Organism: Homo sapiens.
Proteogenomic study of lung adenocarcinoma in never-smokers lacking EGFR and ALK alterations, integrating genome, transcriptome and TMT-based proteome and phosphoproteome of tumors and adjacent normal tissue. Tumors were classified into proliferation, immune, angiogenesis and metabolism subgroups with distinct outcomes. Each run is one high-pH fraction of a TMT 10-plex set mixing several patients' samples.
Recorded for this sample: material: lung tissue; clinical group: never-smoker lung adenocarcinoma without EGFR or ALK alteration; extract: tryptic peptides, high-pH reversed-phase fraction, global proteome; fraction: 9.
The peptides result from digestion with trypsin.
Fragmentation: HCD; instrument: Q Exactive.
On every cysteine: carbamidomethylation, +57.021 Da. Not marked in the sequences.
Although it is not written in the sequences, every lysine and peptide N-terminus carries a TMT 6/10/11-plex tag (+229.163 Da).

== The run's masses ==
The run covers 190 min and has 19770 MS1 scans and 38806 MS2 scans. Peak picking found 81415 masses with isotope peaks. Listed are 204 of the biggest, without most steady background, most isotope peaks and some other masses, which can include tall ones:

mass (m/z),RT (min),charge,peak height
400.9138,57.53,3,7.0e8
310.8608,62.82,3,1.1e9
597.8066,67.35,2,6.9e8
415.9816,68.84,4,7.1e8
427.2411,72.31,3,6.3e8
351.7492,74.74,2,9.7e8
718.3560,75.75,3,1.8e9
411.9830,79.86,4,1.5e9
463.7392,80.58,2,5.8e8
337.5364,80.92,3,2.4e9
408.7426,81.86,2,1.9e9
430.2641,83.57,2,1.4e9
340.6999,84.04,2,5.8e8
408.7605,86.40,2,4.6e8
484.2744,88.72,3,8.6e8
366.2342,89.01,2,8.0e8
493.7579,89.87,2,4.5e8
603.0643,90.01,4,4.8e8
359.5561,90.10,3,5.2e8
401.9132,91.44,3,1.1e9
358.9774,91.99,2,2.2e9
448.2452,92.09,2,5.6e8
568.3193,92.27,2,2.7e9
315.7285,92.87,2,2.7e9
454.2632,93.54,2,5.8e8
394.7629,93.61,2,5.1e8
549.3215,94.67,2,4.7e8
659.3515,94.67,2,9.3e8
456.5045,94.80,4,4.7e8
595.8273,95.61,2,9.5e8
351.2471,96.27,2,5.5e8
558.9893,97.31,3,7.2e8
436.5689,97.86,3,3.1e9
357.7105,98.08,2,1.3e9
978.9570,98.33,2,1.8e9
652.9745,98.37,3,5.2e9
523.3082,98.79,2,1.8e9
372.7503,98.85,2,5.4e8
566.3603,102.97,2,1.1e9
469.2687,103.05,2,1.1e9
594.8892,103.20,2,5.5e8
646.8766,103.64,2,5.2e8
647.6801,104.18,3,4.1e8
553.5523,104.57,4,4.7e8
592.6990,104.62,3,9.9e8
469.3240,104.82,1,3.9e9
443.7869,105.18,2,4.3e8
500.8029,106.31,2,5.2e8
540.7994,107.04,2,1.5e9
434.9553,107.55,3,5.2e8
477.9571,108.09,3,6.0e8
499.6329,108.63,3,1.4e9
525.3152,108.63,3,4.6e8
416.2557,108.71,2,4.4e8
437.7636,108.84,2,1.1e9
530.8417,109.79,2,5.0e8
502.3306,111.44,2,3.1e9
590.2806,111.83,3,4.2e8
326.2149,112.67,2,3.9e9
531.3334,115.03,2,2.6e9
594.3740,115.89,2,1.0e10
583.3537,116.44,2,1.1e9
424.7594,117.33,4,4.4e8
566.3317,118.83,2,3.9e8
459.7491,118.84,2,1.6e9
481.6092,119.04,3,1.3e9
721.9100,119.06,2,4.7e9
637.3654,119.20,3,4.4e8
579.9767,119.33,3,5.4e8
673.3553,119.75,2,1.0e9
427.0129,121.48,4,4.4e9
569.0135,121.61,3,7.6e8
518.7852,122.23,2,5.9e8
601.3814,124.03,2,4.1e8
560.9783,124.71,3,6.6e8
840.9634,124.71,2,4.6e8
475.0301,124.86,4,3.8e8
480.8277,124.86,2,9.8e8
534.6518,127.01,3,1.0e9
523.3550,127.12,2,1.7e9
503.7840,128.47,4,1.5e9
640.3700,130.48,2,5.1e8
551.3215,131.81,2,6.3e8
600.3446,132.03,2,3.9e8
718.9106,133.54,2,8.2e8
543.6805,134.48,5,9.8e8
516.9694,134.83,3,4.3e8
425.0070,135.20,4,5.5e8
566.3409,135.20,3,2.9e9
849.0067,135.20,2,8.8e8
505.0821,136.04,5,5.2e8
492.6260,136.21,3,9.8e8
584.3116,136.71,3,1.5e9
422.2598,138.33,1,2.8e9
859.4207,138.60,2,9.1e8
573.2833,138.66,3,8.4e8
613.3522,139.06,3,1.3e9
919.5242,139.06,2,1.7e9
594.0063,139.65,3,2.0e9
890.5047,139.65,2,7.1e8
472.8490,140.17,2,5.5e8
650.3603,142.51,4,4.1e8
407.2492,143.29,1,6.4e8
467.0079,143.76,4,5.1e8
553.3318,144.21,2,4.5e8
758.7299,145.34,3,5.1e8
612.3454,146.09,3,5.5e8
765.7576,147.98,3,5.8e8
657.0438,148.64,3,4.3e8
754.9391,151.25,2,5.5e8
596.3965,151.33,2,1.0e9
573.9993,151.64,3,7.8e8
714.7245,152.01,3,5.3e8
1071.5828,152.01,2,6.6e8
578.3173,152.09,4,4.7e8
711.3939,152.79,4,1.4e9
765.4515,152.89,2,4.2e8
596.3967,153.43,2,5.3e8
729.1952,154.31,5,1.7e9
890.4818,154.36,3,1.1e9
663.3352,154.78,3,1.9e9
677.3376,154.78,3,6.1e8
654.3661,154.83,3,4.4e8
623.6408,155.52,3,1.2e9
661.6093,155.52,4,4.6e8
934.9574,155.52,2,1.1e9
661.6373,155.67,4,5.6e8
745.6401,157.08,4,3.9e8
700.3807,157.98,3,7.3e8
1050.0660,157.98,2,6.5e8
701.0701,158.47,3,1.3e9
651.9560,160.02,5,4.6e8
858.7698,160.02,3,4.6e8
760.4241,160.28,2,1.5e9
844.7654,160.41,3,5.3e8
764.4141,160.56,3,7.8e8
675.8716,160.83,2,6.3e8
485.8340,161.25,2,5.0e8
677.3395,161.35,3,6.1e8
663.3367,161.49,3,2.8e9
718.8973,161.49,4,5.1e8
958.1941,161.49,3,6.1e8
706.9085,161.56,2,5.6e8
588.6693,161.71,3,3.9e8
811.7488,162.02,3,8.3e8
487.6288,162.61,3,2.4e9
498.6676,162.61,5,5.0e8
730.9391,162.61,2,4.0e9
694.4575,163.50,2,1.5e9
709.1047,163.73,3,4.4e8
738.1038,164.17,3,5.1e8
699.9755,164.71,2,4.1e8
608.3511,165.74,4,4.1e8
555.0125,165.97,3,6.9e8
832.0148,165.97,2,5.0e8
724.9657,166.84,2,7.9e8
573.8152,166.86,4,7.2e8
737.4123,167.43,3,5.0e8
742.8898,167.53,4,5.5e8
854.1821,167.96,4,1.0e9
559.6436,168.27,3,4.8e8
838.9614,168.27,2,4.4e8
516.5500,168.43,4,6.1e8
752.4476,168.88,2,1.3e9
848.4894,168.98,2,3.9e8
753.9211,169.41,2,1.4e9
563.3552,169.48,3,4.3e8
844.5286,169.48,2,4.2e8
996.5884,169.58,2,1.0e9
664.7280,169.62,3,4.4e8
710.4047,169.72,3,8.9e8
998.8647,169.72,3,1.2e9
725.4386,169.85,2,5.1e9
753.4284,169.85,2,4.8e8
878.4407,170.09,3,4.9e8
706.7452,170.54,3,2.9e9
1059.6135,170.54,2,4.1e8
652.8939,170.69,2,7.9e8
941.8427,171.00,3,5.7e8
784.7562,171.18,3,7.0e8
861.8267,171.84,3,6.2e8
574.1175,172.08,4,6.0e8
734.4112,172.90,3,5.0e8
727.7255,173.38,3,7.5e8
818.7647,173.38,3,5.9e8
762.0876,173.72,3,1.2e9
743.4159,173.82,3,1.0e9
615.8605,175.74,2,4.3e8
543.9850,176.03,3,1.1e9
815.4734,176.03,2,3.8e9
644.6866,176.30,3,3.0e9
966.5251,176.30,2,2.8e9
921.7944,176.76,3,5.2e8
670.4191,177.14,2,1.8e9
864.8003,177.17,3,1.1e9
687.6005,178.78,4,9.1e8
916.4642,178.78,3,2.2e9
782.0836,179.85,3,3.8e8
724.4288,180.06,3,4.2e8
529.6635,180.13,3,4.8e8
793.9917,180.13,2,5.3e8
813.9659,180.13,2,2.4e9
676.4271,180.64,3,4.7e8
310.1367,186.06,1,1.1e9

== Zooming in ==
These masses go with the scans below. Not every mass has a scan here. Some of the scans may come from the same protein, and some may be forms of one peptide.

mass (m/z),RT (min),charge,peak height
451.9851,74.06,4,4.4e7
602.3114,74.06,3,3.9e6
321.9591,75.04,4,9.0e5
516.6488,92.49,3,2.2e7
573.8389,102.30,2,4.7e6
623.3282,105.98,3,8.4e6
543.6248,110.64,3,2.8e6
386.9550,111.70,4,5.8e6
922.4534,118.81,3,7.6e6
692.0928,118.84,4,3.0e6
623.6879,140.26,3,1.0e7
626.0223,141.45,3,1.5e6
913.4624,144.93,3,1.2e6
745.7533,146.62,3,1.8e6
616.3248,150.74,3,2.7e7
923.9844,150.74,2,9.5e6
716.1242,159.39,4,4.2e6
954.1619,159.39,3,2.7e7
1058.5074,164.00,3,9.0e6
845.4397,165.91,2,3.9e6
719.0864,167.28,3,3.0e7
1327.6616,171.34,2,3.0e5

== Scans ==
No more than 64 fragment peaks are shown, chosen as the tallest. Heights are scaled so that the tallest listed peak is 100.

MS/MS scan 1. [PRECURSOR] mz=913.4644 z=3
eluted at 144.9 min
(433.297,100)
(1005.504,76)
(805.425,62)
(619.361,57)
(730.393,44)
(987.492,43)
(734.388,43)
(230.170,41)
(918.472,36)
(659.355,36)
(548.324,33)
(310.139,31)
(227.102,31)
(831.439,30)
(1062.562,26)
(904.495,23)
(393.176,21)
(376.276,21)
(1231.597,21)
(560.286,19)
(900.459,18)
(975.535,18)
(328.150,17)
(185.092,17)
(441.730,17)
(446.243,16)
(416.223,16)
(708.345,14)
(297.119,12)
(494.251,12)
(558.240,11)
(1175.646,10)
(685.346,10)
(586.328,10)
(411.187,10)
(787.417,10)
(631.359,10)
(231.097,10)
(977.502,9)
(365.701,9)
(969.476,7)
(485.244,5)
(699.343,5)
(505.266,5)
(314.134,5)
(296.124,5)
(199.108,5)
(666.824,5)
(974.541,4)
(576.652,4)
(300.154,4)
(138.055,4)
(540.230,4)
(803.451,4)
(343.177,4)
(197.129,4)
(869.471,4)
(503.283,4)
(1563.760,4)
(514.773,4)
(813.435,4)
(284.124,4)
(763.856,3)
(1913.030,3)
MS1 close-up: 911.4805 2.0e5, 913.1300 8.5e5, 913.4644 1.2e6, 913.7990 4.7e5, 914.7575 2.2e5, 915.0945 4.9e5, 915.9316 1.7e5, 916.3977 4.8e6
Candidates:
1) TDNVATSSPETTEISAVADAN[Deamidated]GK isolated at M+1, 0.90
From: Breast carcinoma-amplified sequence 1 (BCAS1, O75363)
Assignments: 433.297 [y2+]; 1005.504 [b8+]; 805.425 [y6+]; 619.361 [y4+]; 730.393 [b5+]; 987.492 [b8-H2O+]; 734.388 [y5+]; 230.170 [whole tag]; 918.472 [b7+]; 659.355 [b4+]; 548.324 [y3+]; 310.139 [internal PET-H2O]; 227.102 [internal PE]; 831.439 [b6+]; 1062.562 [y9+]; 904.495 [y7+]; 376.276 [y1+]; 1231.597 [b10+]; 560.286 [b3+]; 900.459 [b7-H2O+]; 975.535 [y8+]; 328.150 [internal PET]; 185.092 [internal SP]; 446.243 [b2+]; 558.240 [internal PETTE]; 1175.646 [y10+]; 787.417 [y6-H2O+]; 631.359 [a4+]; 231.097 [internal ET]; 314.134 [internal SPE]; 296.124 [internal SPE-H2O]; 199.108 [internal PE-CO]; 803.451 [a6+]; 813.435 [b6-H2O+]

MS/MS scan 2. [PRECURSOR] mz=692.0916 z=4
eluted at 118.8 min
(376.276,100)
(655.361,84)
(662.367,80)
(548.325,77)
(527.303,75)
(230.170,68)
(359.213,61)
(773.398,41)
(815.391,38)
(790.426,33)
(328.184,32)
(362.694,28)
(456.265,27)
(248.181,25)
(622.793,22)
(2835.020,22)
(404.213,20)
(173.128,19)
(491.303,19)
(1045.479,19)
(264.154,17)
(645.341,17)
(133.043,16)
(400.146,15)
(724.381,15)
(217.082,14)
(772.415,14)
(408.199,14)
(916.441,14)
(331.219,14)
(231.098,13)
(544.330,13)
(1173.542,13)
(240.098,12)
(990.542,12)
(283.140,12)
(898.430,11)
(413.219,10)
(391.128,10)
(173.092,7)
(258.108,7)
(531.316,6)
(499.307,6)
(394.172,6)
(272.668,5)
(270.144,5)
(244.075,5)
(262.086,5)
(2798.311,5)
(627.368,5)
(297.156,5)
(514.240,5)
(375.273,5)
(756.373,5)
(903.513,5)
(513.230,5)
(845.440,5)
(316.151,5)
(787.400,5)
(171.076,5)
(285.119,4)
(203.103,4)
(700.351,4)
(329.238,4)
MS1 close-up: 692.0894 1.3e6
Candidates:
1) EPAQCTEQATVDTNSLQNGDK isolated at M+1, 0.98
From: Breast carcinoma-amplified sequence 1 (BCAS1, O75363)
Assignments: 376.276 [y1+]; 655.361 [b4+]; 662.367 [y4+]; 548.325 [y3+]; 527.303 [b3+]; 230.170 [whole tag]; 359.213 [b1+]; 773.398 [y5-NH3+]; 815.391 [b5+]; 790.426 [y5+]; 456.265 [b2+]; 491.303 [y2+]; 1045.479 [b7+]; 645.341 [y4-NH3+]; 133.043 [imm(C(cam))]; 217.082 [internal DT]; 772.415 [y5-H2O+]; 916.441 [b6+]; 331.219 [a1+]; 231.098 [internal TE]; 1173.542 [b8+]; 240.098 [internal EQ-H2O]; 990.542 [y7+]; 898.430 [b6-H2O+]; 391.128 [internal CTE]; 173.092 [internal AT]; 258.108 [internal EQ]; 499.307 [a3+]; 244.075 [internal CT-H2O]; 262.086 [internal CT]; 627.368 [a4+]; 297.156 [internal PAQ]; 903.513 [y6+]; 316.151 [internal TVD]; 787.400 [y13-H2O++]; 203.103 [internal TE-CO]

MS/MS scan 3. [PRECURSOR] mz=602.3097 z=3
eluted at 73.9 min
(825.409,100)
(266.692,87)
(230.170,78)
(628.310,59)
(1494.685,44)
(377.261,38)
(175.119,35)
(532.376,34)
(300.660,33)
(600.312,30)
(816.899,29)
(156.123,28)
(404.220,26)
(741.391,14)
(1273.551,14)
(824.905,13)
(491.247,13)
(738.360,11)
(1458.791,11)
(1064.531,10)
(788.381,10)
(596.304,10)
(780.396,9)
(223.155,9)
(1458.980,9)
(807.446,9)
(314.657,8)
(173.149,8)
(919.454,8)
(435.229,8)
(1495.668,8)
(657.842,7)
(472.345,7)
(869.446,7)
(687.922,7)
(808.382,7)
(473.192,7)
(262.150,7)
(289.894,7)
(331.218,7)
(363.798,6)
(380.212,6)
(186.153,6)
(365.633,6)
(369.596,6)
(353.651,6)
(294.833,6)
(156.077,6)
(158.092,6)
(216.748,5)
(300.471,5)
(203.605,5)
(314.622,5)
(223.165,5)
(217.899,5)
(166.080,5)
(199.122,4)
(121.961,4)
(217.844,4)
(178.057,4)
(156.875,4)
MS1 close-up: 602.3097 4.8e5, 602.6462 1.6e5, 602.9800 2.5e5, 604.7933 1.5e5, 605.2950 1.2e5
Candidates:
1) TCHIQECDKR, 0.99
From: Thrombospondin-1 (THBS1, P07996)
Assignments: 266.692 [y2++]; 230.170 [whole tag]; 628.310 [b3+]; 175.119 [y1+]; 532.376 [y2+]; 600.312 [a3+]; 404.220 [y4++]; 741.391 [b4+]; 1273.551 [b8+]; 491.247 [b2+]; 1064.531 [y6+]; 596.304 [prec-H2O+++]; 314.657 [b3++]; 919.454 [y5-NH3+]; 435.229 [b5++]; 657.842 [y8++]; 869.446 [b5+]; 331.218 [b1+]; 158.092 [y1-NH3+]

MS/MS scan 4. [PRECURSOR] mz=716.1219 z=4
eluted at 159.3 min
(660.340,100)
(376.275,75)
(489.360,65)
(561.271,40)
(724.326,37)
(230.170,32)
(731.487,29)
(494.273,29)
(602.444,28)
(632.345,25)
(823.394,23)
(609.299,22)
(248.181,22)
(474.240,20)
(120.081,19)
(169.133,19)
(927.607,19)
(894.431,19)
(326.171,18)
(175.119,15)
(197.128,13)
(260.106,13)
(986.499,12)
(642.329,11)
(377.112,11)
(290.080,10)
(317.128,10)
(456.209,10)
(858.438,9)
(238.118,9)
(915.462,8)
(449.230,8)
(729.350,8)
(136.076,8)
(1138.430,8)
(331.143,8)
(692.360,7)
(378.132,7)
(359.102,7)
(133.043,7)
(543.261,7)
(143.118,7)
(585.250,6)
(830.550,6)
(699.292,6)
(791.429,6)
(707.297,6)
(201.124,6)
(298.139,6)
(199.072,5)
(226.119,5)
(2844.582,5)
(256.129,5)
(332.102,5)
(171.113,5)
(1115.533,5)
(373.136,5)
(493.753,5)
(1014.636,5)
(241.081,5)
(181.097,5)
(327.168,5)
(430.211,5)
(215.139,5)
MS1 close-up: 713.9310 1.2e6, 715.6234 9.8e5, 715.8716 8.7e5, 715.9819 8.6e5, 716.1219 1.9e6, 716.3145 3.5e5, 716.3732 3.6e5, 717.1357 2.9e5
Candidates:
1) EDSVPTGAEENVVCESPVEIIK isolated at M+2, 0.95
From: Breast carcinoma-amplified sequence 1 (BCAS1, O75363)
Assignments: 660.340 [b4+]; 376.275 [y1+]; 489.360 [y2+]; 561.271 [b3+]; 230.170 [whole tag]; 731.487 [y4+]; 602.444 [y3+]; 632.345 [a4+]; 474.240 [b2+]; 169.133 [internal VP-CO]; 927.607 [y6+]; 326.171 [internal PVE]; 197.128 [internal VP]; 260.106 [internal VC]; 986.499 [b8+]; 642.329 [b4-H2O+]; 377.112 [internal CES]; 290.080 [internal CE]; 456.209 [internal PTGAE]; 858.438 [b6+]; 238.118 [internal PTG-H2O]; 915.462 [b7+]; 359.102 [internal CES-H2O]; 133.043 [imm(C(cam))]; 543.261 [b3-H2O+]; 585.250 [internal PTGAEE]; 830.550 [y5+]; 256.129 [internal PTG]; 1115.533 [b9+]; 373.136 [internal EEN]; 1014.636 [y7+]; 327.168 [internal PTGA]

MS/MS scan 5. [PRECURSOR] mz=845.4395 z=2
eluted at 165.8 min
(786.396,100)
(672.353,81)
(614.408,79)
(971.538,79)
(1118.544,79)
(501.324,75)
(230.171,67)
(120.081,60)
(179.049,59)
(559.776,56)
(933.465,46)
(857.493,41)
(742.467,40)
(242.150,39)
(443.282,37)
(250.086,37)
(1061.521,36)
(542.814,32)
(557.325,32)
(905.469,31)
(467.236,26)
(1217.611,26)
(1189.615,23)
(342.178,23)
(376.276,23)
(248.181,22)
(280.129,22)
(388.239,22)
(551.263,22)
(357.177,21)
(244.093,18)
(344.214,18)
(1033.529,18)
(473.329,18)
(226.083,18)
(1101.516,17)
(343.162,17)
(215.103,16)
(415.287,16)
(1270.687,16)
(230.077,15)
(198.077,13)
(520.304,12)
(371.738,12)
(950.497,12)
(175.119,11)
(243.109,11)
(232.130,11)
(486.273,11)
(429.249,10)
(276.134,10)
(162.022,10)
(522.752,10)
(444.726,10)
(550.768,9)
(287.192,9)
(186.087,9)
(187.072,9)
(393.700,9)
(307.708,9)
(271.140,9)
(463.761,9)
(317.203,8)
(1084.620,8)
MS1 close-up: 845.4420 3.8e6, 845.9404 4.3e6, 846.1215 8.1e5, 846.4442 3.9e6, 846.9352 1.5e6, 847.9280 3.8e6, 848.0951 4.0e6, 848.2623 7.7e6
Candidates:
1) GGVNDNFQGVLQNV, 0.99
From: Thrombospondin-1 (THBS1, P07996)
Assignments: 786.396 [b6+]; 672.353 [b5+]; 1118.544 [b9+]; 230.171 [whole tag]; 120.081 [imm(F)]; 933.465 [b7+]; 443.282 [b3+]; 1061.521 [b8+]; 557.325 [b4+]; 905.469 [a7+]; 1217.611 [b10+]; 1189.615 [a10+]; 342.178 [y3-H2O+]; 344.214 [b2+]; 1033.529 [a8+]; 1101.516 [b9-NH3+]; 343.162 [y3-NH3+]; 215.103 [y2-NH3+]; 415.287 [a3+]; 232.130 [y2+]; 287.192 [b1+]; 271.140 [internal GVN]

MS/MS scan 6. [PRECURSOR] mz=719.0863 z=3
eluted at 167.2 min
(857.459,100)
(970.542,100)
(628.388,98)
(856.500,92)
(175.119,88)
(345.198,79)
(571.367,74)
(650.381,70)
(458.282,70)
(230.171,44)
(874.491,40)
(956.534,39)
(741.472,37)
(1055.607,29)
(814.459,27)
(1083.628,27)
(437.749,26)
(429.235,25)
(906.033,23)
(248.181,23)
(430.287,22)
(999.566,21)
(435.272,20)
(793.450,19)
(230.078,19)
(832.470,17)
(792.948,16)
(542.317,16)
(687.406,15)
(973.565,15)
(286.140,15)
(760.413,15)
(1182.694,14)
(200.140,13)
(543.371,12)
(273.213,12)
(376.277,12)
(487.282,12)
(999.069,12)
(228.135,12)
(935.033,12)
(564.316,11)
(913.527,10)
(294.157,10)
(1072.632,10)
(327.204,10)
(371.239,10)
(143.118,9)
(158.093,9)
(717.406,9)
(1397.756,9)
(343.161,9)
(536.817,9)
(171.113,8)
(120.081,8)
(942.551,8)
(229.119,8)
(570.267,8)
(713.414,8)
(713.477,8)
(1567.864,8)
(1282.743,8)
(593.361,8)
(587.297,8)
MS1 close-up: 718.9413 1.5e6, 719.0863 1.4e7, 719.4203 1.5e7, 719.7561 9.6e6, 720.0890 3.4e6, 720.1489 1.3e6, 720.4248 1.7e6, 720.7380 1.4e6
Candidates:
1) DLIGIDNLVVPGREFIR, 0.99
From: FERM, ARHGEF and pleckstrin domain-containing protein 1 (FARP1, Q9Y4F1)
Assignments: 857.459 [y7-NH3+]; 970.542 [b7+]; 628.388 [b4+]; 856.500 [b6+]; 175.119 [y1+]; 345.198 [b1+]; 571.367 [b3+]; 650.381 [y11++]; 458.282 [b2+]; 230.171 [whole tag]; 874.491 [y7+]; 956.534 [y8-NH3+]; 741.472 [b5+]; 1055.607 [y9-NH3+]; 1083.628 [b8+]; 437.749 [y7++]; 429.235 [y7-NH3++]; 906.033 [y16++]; 430.287 [a2+]; 435.272 [y3+]; 793.450 [y14++ isotope]; 230.078 [internal DN]; 792.948 [y14++]; 973.565 [y8+]; 286.140 [internal GID]; 760.413 [y6-NH3+]; 1182.694 [b9+]; 200.140 [internal NL-CO]; 543.371 [a3+]; 487.282 [y8++]; 228.135 [internal NL]; 564.316 [y4+]; 1072.632 [y9+]; 327.204 [internal NLV]; 143.118 [internal IG-CO]; 158.093 [y1-NH3+]; 1397.756 [y12-NH3+]; 343.161 [internal IDN]; 536.817 [y9++]; 171.113 [internal IG]; 120.081 [imm(F)]; 942.551 [a7+]; 229.119 [internal ID]; 713.414 [prec-NH3+++]; 713.477 [a5+]; 1567.864 [y14-NH3+]; 593.361 [y10++]; 587.297 [internal PGREF]

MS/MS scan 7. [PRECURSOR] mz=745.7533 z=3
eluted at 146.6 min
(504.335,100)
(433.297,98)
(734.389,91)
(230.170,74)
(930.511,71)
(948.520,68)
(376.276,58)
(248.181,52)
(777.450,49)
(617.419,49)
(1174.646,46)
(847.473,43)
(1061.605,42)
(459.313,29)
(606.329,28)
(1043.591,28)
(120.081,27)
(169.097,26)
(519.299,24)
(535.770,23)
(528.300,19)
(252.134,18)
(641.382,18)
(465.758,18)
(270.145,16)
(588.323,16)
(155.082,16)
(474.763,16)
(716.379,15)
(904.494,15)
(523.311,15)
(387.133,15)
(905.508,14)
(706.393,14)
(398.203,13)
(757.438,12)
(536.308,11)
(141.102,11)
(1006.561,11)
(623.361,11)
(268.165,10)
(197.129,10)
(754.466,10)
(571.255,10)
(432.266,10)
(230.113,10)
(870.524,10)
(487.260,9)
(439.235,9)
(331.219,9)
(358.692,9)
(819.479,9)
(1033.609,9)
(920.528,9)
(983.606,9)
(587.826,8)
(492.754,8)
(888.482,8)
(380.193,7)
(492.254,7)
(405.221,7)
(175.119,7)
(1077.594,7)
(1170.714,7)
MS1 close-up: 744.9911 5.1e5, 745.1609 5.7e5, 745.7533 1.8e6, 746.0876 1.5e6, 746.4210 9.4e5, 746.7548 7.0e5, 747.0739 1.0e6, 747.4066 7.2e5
Candidates:
1) TTSSQLTLPATQCLAGK, 0.99
From: Immunoglobulin heavy constant alpha 1 (IGHA1, P01876)
Assignments: 504.335 [y3+]; 433.297 [y2+]; 734.389 [b5+]; 230.170 [whole tag]; 930.511 [b7-H2O+]; 948.520 [b7+]; 376.276 [y1+]; 777.450 [y5+]; 617.419 [y4+]; 1174.646 [y9+]; 847.473 [b6+]; 1061.605 [b8+]; 606.329 [b4+]; 1043.591 [b8-H2O+]; 169.097 [internal PA]; 519.299 [b3+]; 252.134 [internal PAT-H2O]; 270.145 [internal PAT]; 588.323 [b4-H2O+]; 716.379 [b5-H2O+]; 905.508 [y6+]; 706.393 [a5+]; 398.203 [internal PATQ]; 141.102 [internal PA-CO]; 1006.561 [y7+]; 432.266 [b2+]; 230.113 [internal TQ]; 331.219 [b1+]; 819.479 [a6+]; 1033.609 [a8+]; 920.528 [a7+]; 587.826 [y9++]; 888.482 [y6-NH3+]; 1077.594 [y8+]

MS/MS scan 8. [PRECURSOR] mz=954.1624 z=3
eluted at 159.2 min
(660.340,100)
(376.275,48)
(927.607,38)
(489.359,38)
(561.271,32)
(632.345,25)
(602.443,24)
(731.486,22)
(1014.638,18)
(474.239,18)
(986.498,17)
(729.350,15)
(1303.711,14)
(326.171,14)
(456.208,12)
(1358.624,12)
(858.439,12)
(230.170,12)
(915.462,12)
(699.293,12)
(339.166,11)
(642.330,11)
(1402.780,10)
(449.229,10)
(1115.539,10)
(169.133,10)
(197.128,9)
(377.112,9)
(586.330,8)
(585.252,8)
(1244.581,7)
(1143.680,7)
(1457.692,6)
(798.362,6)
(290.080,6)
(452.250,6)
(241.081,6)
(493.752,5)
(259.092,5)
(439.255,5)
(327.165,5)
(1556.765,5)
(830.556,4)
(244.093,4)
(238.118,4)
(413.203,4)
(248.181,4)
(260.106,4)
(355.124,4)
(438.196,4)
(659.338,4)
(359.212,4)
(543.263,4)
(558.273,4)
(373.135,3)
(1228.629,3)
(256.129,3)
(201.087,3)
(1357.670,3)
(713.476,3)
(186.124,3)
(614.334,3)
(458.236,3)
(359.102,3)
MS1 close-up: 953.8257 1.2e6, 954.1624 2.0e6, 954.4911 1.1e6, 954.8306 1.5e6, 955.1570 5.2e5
Candidates:
1) EDSVPTGAEENVVCESPVEIIK isolated at M+1, 0.99
From: Breast carcinoma-amplified sequence 1 (BCAS1, O75363)
Assignments: 660.340 [b4+]; 376.275 [y1+]; 927.607 [y6+]; 489.359 [y2+]; 561.271 [b3+]; 632.345 [a4+]; 602.443 [y3+]; 731.486 [y4+]; 1014.638 [y7+]; 474.239 [b2+]; 986.498 [b8+]; 1303.711 [y9+]; 326.171 [internal PVE]; 456.208 [internal PTGAE]; 1358.624 [b11+]; 858.439 [b6+]; 230.170 [whole tag]; 915.462 [b7+]; 642.330 [b4-H2O+]; 1402.780 [y10+]; 1115.539 [b9+]; 169.133 [internal VP-CO]; 197.128 [internal VP]; 377.112 [internal CES]; 585.252 [internal PTGAEE]; 1244.581 [b10+]; 1143.680 [y8+]; 1457.692 [b12+]; 290.080 [internal CE]; 241.081 [internal EE-H2O]; 259.092 [internal EE]; 439.255 [internal PVEI]; 327.165 [internal PTGA]; 1556.765 [b13+]; 830.556 [y5+]; 244.093 [internal EN]; 238.118 [internal PTG-H2O]; 413.203 [internal ESPV]; 260.106 [internal VC]; 355.124 [internal EEN-H2O]; 359.212 [b1+]; 543.263 [b3-H2O+]; 373.135 [internal EEN]; 256.129 [internal PTG]; 201.087 [internal AE]; 713.476 [y4-H2O+]; 359.102 [internal CES-H2O]

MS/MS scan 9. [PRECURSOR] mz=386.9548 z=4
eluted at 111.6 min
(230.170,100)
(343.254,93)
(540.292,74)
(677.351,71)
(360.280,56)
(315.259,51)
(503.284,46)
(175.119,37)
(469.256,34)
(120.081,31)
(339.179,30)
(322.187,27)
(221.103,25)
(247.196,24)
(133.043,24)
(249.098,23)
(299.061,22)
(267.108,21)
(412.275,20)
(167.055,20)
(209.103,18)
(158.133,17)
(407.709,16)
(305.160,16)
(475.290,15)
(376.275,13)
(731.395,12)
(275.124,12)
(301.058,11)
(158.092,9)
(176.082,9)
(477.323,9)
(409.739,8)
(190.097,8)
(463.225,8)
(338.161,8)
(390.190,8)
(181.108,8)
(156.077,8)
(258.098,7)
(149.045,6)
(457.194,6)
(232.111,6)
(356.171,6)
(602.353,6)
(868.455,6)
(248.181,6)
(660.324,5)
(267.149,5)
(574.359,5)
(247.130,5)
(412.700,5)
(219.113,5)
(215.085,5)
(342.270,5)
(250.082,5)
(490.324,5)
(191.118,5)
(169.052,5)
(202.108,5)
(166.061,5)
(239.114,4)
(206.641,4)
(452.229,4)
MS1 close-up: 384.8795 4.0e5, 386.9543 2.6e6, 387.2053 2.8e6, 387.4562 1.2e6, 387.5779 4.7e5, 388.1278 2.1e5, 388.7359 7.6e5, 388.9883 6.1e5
Candidates:
1) ICVEHHAFFR, 0.99
From: FERM, ARHGEF and pleckstrin domain-containing protein 1 (FARP1, Q9Y4F1)
Assignments: 230.170 [whole tag]; 343.254 [b1+]; 540.292 [y4+]; 677.351 [y5+]; 315.259 [a1+]; 503.284 [b2+]; 175.119 [y1+]; 469.256 [y3+]; 120.081 [imm(F)]; 339.179 [y5++]; 322.187 [y2+]; 133.043 [imm(C(cam))]; 249.098 [internal EH-H2O]; 267.108 [internal EH]; 209.103 [internal HA]; 407.709 [y6++]; 305.160 [y2-NH3+]; 475.290 [a2+]; 731.395 [b4+]; 275.124 [internal HH]; 158.092 [y1-NH3+]; 463.225 [y7-H2O++]; 181.108 [internal HA-CO]; 356.171 [internal HAF]; 602.353 [b3+]; 868.455 [b5+]; 660.324 [y5-NH3+]; 574.359 [a3+]; 247.130 [internal HH-CO]; 219.113 [internal AF]; 191.118 [internal AF-CO]; 239.114 [internal EH-CO]; 452.229 [y3-NH3+]

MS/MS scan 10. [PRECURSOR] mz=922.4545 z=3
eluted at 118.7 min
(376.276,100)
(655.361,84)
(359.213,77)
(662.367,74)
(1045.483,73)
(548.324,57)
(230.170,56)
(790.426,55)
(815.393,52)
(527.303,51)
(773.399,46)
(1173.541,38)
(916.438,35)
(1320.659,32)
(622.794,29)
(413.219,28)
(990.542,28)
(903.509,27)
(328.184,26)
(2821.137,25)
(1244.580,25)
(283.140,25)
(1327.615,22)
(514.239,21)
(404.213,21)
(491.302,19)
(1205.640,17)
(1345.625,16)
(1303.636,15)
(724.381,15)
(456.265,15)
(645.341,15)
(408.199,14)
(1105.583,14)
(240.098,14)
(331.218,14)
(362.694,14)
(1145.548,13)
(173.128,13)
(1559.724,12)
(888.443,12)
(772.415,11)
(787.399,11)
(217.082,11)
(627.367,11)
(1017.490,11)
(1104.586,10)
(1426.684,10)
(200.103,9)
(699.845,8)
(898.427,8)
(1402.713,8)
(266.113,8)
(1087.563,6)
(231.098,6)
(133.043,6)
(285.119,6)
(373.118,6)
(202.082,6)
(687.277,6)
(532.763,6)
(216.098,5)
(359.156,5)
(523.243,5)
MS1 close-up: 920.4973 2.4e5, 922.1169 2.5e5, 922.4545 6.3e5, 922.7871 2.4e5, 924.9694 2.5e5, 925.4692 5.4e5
Candidates:
1) EPAQCTEQATVDTNSLQNGDK isolated at M+1, 0.99
From: Breast carcinoma-amplified sequence 1 (BCAS1, O75363)
Assignments: 376.276 [y1+]; 655.361 [b4+]; 359.213 [b1+]; 662.367 [y4+]; 1045.483 [b7+]; 548.324 [y3+]; 230.170 [whole tag]; 790.426 [y5+]; 815.393 [b5+]; 527.303 [b3+]; 773.399 [y5-NH3+]; 1173.541 [b8+]; 916.438 [b6+]; 1320.659 [y10+]; 990.542 [y7+]; 903.509 [y6+]; 1244.580 [b9+]; 1327.615 [b10-H2O+]; 491.302 [y2+]; 1205.640 [y9+]; 1345.625 [b10+]; 1303.636 [y10-NH3+]; 456.265 [b2+]; 645.341 [y4-NH3+]; 1105.583 [y8+ isotope]; 331.218 [a1+]; 1145.548 [a8+]; 1559.724 [b12+]; 888.443 [a6+]; 772.415 [y5-H2O+]; 787.399 [y13-H2O++]; 217.082 [internal DT]; 627.367 [a4+]; 1017.490 [a7+]; 1104.586 [y8+]; 1426.684 [b11-H2O+]; 200.103 [internal AQ]; 898.427 [b6-H2O+]; 1402.713 [y11-NH3+]; 1087.563 [y8-NH3+]; 231.098 [internal TE]; 133.043 [imm(C(cam))]; 202.082 [internal NS]; 687.277 [internal PAQCTE]; 216.098 [internal TN]; 359.156 [internal TEQ]

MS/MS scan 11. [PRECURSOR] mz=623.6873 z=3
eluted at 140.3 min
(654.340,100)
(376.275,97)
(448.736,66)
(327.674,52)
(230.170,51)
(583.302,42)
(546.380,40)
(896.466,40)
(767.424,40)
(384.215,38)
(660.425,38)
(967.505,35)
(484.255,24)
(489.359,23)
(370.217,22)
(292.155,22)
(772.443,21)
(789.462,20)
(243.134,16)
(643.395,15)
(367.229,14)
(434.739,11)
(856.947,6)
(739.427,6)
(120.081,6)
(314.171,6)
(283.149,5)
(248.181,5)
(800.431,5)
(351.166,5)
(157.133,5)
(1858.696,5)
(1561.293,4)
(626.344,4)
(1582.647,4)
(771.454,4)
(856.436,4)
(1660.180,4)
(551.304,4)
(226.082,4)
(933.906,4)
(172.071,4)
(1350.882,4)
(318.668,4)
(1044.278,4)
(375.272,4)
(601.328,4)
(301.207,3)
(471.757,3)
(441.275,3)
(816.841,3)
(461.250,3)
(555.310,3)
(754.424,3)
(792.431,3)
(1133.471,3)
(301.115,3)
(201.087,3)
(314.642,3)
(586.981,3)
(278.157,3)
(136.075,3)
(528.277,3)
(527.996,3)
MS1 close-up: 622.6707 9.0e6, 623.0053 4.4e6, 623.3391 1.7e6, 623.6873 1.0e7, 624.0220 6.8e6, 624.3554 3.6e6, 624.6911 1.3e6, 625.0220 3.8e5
Candidates:
1) HSEALEALENGIK, 0.99
From: FERM, ARHGEF and pleckstrin domain-containing protein 1 (FARP1, Q9Y4F1)
Assignments: 654.340 [b4+]; 376.275 [y1+]; 448.736 [b6++]; 327.674 [b4++]; 230.170 [whole tag]; 583.302 [b3+]; 546.380 [y3+]; 896.466 [b6+]; 767.424 [b5+]; 384.215 [b5++]; 660.425 [y4+]; 967.505 [b7+]; 484.255 [b7++]; 489.359 [y2+]; 292.155 [b3++]; 772.443 [y5-NH3+]; 789.462 [y5+]; 243.134 [internal LE]; 643.395 [y4-NH3+]; 367.229 [b1+]; 739.427 [a5+]; 314.171 [internal EAL]; 283.149 [b3-H2O++]; 626.344 [a4+]; 771.454 [y5-H2O+]; 172.071 [internal NG]; 318.668 [b4-H2O++]; 555.310 [a3+]; 301.115 [internal ENG]; 201.087 [internal EA]

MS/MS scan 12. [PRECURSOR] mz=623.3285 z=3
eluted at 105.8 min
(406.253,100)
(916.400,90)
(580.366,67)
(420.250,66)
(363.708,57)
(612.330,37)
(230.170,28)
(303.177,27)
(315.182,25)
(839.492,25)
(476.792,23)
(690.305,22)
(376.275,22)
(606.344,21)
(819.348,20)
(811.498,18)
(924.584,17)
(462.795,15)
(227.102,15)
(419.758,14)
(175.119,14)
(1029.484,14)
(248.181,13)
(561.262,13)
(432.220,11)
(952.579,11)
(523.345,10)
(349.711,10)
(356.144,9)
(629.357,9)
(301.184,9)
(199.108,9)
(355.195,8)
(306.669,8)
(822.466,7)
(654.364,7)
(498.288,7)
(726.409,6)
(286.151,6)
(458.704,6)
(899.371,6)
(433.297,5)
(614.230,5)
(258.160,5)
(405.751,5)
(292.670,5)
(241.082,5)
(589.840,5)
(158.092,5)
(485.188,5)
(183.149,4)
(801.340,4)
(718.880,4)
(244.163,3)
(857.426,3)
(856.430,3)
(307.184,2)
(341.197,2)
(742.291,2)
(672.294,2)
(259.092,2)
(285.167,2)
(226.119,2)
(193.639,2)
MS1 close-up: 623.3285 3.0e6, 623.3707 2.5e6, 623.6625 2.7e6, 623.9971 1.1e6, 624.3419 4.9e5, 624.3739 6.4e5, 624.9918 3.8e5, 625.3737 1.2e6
Candidates:
1) RENPLLPEEEEQR, 0.99
From: Eukaryotic translation initiation factor 4 gamma 2 (EIF4G2, P78344)
Assignments: 916.400 [y7+]; 420.250 [b5++]; 363.708 [b4++]; 612.330 [b3-NH3+]; 230.170 [whole tag]; 303.177 [y2+]; 315.182 [b3++]; 839.492 [b5+]; 476.792 [b6++]; 690.305 [y5+]; 819.348 [y6+]; 811.498 [a5+]; 924.584 [a6+]; 227.102 [internal PE]; 175.119 [y1+]; 1029.484 [y8+]; 561.262 [y4+]; 432.220 [y3+]; 952.579 [b6+]; 356.144 [internal PEE]; 629.357 [b3+]; 199.108 [internal PE-CO]; 355.195 [b4-NH3++]; 306.669 [b3-NH3++]; 822.466 [b5-NH3+]; 654.364 [b9++]; 498.288 [b2-NH3+]; 726.409 [b4+]; 286.151 [y2-NH3+]; 458.704 [y7++]; 899.371 [y7-NH3+]; 614.230 [internal PEEEE]; 258.160 [b2++]; 241.082 [internal EE-H2O]; 589.840 [b8++]; 158.092 [y1-NH3+]; 485.188 [internal PEEE]; 801.340 [y6-H2O+]; 718.880 [b10++]; 742.291 [internal PEEEEQ]; 672.294 [y5-H2O+]; 259.092 [internal EE]; 285.167 [y2-H2O+]; 193.639 [b1++]

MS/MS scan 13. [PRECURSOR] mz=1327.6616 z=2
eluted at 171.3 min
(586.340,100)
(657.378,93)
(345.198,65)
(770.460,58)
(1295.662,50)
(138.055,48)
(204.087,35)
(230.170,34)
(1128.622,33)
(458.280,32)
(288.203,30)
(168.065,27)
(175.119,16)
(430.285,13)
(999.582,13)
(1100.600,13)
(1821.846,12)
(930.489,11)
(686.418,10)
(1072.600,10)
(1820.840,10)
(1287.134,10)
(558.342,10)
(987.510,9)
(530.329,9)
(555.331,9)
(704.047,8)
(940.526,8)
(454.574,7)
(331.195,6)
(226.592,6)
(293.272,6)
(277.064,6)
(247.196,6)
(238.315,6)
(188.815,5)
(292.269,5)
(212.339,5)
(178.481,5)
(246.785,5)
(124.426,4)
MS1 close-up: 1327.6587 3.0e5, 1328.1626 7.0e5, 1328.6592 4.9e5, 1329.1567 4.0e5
Candidates:
1) DLQAICGISCDELSSM[Oxidation]VLELR, 0.99
From: Thrombospondin-1 (THBS1, P07996)
Assignments: 586.340 [b3+]; 657.378 [b4+]; 345.198 [b1+]; 770.460 [b5+]; 1295.662 [prec-CH4SO++]; 230.170 [whole tag]; 1128.622 [y10-CH4SO+]; 458.280 [b2+]; 288.203 [y2+]; 175.119 [y1+]; 430.285 [a2+]; 999.582 [y9-CH4SO+]; 1100.600 [b8+]; 1821.846 [y16-CH4SO+ isotope]; 930.489 [b6+]; 1072.600 [a8+]; 1820.840 [y16-CH4SO+]; 558.342 [a3+]; 987.510 [b7+]; 530.329 [y4+]

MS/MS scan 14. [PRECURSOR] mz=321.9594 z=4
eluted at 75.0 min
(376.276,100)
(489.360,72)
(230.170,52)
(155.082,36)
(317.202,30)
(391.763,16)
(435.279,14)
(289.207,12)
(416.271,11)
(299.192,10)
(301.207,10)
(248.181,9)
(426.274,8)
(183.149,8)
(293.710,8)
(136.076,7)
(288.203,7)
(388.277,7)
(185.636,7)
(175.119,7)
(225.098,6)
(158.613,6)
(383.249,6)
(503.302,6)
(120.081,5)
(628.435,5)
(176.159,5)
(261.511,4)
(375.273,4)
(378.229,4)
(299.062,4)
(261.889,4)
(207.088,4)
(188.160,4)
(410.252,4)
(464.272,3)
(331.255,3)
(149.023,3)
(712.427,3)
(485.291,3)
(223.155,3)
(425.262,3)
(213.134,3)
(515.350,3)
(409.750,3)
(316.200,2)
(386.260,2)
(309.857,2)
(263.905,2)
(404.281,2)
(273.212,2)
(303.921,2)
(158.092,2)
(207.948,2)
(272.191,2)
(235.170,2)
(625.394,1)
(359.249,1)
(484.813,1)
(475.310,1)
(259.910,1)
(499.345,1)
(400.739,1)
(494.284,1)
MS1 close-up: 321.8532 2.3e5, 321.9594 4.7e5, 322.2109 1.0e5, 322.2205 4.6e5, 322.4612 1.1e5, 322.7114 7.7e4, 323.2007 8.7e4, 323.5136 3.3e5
Candidates:
1) SVSHLRK, 0.95
From: Annexin A5 (ANXA5, P08758)
Assignments: 376.276 [y1+]; 230.170 [whole tag]; 317.202 [b1+]; 391.763 [y4++]; 435.279 [y5++]; 289.207 [a1+]; 416.271 [b2+]; 426.274 [y5-H2O++]; 388.277 [a2+]; 225.098 [internal SH]; 383.249 [y4-NH3++]; 503.302 [b3+]; 628.435 [y3-NH3+]; 261.511 [y4+++]; 207.088 [internal SH-H2O]; 485.291 [b3-H2O+]; 515.350 [y2-NH3+]; 359.249 [y1-NH3+]; 484.813 [y6++]; 475.310 [a3+]; 494.284 [internal SHLR]

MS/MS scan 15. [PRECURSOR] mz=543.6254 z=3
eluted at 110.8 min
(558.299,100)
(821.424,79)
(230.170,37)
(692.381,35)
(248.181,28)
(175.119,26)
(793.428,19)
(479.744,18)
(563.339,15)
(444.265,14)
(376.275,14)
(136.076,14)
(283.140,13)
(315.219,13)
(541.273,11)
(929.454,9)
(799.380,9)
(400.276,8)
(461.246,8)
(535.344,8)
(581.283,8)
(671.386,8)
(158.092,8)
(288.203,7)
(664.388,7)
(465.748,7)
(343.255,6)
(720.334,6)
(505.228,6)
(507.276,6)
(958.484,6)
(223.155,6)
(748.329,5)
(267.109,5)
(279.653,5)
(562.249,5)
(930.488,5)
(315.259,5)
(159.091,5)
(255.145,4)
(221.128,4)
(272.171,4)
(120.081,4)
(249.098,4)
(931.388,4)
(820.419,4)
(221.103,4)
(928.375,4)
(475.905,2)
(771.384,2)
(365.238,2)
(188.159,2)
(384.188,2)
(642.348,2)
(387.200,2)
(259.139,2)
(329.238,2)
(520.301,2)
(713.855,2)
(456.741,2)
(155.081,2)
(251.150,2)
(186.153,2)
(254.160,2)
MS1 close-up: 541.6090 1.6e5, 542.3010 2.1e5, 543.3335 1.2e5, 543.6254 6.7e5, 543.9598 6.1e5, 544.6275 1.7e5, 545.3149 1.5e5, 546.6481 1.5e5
Candidates:
1) LGYEEHIPGQTR, 0.99
From: Clustered mitochondria protein homolog (CLUH, O75153)
Assignments: 558.299 [y5+]; 821.424 [b5+]; 230.170 [whole tag]; 692.381 [b4+]; 175.119 [y1+]; 793.428 [a5+]; 479.744 [b6++]; 563.339 [b3+]; 136.076 [imm(Y)]; 283.140 [internal PGQ]; 541.273 [y5-NH3+]; 400.276 [b2+]; 461.246 [y4+]; 535.344 [a3+]; 671.386 [y6+]; 158.092 [y1-NH3+]; 664.388 [a4+]; 343.255 [b1+]; 958.484 [b6+]; 223.155 [internal HI-CO]; 267.109 [internal EH]; 279.653 [y5++]; 930.488 [a6+]; 315.259 [a1+]; 249.098 [internal EH-H2O]; 384.188 [internal PGQT]; 387.200 [y3-NH3+]; 259.139 [y2-NH3+]; 155.081 [internal PG]; 251.150 [internal HI]

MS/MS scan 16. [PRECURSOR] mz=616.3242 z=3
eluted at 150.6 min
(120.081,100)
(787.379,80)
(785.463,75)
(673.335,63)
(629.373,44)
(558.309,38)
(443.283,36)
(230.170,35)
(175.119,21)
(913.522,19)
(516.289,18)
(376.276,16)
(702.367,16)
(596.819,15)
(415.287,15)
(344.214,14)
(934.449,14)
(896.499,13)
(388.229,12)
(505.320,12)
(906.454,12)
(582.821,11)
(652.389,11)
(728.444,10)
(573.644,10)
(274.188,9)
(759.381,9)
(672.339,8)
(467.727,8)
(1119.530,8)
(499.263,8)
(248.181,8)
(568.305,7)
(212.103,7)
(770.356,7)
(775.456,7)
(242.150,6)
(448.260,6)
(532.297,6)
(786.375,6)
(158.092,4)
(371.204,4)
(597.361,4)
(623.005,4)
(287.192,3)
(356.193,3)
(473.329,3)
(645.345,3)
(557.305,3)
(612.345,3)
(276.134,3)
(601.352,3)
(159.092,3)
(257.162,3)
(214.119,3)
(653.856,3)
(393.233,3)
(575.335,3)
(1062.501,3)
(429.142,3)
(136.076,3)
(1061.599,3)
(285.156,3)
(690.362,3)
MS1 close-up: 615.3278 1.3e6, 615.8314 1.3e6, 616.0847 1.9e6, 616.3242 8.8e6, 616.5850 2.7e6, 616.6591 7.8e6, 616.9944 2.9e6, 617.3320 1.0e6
Relative to scan 5, the neutral mass is about 157.09 Da heavier. The peaks in common include scan 5's b1+, b2+ and b3+.
Candidates:
1) GGVN[Deamidated]DNFQGVLQNVR, 0.99
From: Thrombospondin-1 (THBS1, P07996)
Assignments: 120.081 [imm(F)]; 787.379 [b6+]; 785.463 [y7+]; 673.335 [b5+]; 629.373 [y5+]; 558.309 [b4+]; 443.283 [b3+]; 230.170 [whole tag]; 175.119 [y1+]; 913.522 [y8+]; 516.289 [y4+]; 415.287 [a3+]; 344.214 [b2+]; 934.449 [b7+]; 896.499 [y8-NH3+]; 388.229 [y3+]; 906.454 [a7+]; 728.444 [y6+]; 274.188 [y2+]; 759.381 [a6+]; 1119.530 [b9+]; 499.263 [y4-NH3+]; 770.356 [b6-NH3+]; 242.150 [internal LQ]; 158.092 [y1-NH3+]; 371.204 [y3-NH3+]; 287.192 [b1+]; 356.193 [internal LQN]; 645.345 [a5+]; 612.345 [y5-NH3+]; 276.134 [internal FQ]; 257.162 [y2-NH3+]; 214.119 [internal NV]; 393.233 [y7++]; 1062.501 [b8+]; 285.156 [internal QGV]

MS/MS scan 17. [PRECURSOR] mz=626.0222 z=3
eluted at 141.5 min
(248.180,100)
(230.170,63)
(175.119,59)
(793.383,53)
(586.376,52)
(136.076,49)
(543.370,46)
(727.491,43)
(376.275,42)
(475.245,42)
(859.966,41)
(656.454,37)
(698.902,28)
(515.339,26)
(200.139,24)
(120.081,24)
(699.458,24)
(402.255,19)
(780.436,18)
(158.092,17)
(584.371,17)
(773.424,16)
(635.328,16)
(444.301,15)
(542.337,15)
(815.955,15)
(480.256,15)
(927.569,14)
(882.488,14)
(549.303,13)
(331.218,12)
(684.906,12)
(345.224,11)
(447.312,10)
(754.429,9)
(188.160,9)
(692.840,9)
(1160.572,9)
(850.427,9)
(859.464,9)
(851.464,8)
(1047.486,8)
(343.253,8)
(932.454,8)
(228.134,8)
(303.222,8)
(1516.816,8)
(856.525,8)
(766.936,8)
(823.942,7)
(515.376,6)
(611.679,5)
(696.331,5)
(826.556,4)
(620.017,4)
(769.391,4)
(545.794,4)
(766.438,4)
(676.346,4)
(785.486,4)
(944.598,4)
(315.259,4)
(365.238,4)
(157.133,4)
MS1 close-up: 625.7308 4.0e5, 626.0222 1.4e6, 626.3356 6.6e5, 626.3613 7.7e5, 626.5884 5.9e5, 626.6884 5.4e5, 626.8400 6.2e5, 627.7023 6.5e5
Candidates:
1) TALALLDRPSEYAAR, 0.99
From: Annexin A13 (ANXA13, P27216)
Assignments: 230.170 [whole tag]; 175.119 [y1+]; 793.383 [y7+]; 586.376 [b4+]; 136.076 [imm(Y)]; 475.245 [y8++]; 698.902 [b11++]; 515.339 [b3+]; 699.458 [b5+]; 402.255 [b2+]; 780.436 [b12++]; 158.092 [y1-NH3+]; 773.424 [y14++]; 542.337 [b8++]; 815.955 [b13++]; 480.256 [y4+]; 927.569 [b7+]; 331.218 [b1+]; 1160.572 [y10-NH3+]; 851.464 [b14++]; 1047.486 [y9-NH3+]; 932.454 [y8-NH3+]; 303.222 [a1+]; 696.331 [y6+]; 620.017 [prec-H2O+++]

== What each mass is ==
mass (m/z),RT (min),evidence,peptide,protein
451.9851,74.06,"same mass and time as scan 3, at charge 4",TCHIQECDKR,THBS1
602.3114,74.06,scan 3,TCHIQECDKR,THBS1
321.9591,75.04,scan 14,SVSHLRK,ANXA5
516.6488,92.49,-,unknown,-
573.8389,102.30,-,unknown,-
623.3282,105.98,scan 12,RENPLLPEEEEQR,EIF4G2
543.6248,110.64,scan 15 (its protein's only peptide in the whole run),LGYEEHIPGQTR,CLUH (rests on one peptide)
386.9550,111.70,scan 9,ICVEHHAFFR,FARP1
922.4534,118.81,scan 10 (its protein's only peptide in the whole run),EPAQCTEQATVDTNSLQNGDK isolated at M+1,BCAS1 (rests on one peptide)
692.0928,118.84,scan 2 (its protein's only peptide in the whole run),EPAQCTEQATVDTNSLQNGDK isolated at M+1,BCAS1 (rests on one peptide)
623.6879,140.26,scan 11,HSEALEALENGIK,FARP1
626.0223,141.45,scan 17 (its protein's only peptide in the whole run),TALALLDRPSEYAAR,ANXA13 (rests on one peptide)
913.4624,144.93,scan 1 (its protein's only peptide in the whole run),TDNVATSSPETTEISAVADAN[Deamidated]GK isolated at M+1,BCAS1 (rests on one peptide)
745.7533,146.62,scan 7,TTSSQLTLPATQCLAGK,IGHA1
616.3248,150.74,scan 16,GGVN[Deamidated]DNFQGVLQNVR,THBS1
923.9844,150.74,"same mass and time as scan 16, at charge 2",GGVN[Deamidated]DNFQGVLQNVR,THBS1
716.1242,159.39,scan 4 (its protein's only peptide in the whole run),EDSVPTGAEENVVCESPVEIIK isolated at M+2,BCAS1 (rests on one peptide)
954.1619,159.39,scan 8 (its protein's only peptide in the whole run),EDSVPTGAEENVVCESPVEIIK isolated at M+1,BCAS1 (rests on one peptide)
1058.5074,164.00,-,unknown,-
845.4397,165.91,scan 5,GGVNDNFQGVLQNV,THBS1
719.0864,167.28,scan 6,DLIGIDNLVVPGREFIR,FARP1
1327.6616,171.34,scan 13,DLQAICGISCDELSSM[Oxidation]VLELR,THBS1

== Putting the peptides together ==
- Scans 1, 2, 4, 8 and 10: 3 peptides of Breast carcinoma-amplified sequence 1 (BCAS1, O75363). These scans cover residues 56-78, 384-405 and 521-541 of its 584 residues.
- Scans 3, 5, 13 and 16: 4 peptides of Thrombospondin-1 (THBS1, P07996). These scans cover residues 202-216, 265-285 and 422-431 of its 1170 residues.
- Scans 6, 9 and 11: 3 peptides of FERM, ARHGEF and pleckstrin domain-containing protein 1 (FARP1, Q9Y4F1). These scans cover residues 308-317, 644-656 and 746-762 of its 1045 residues.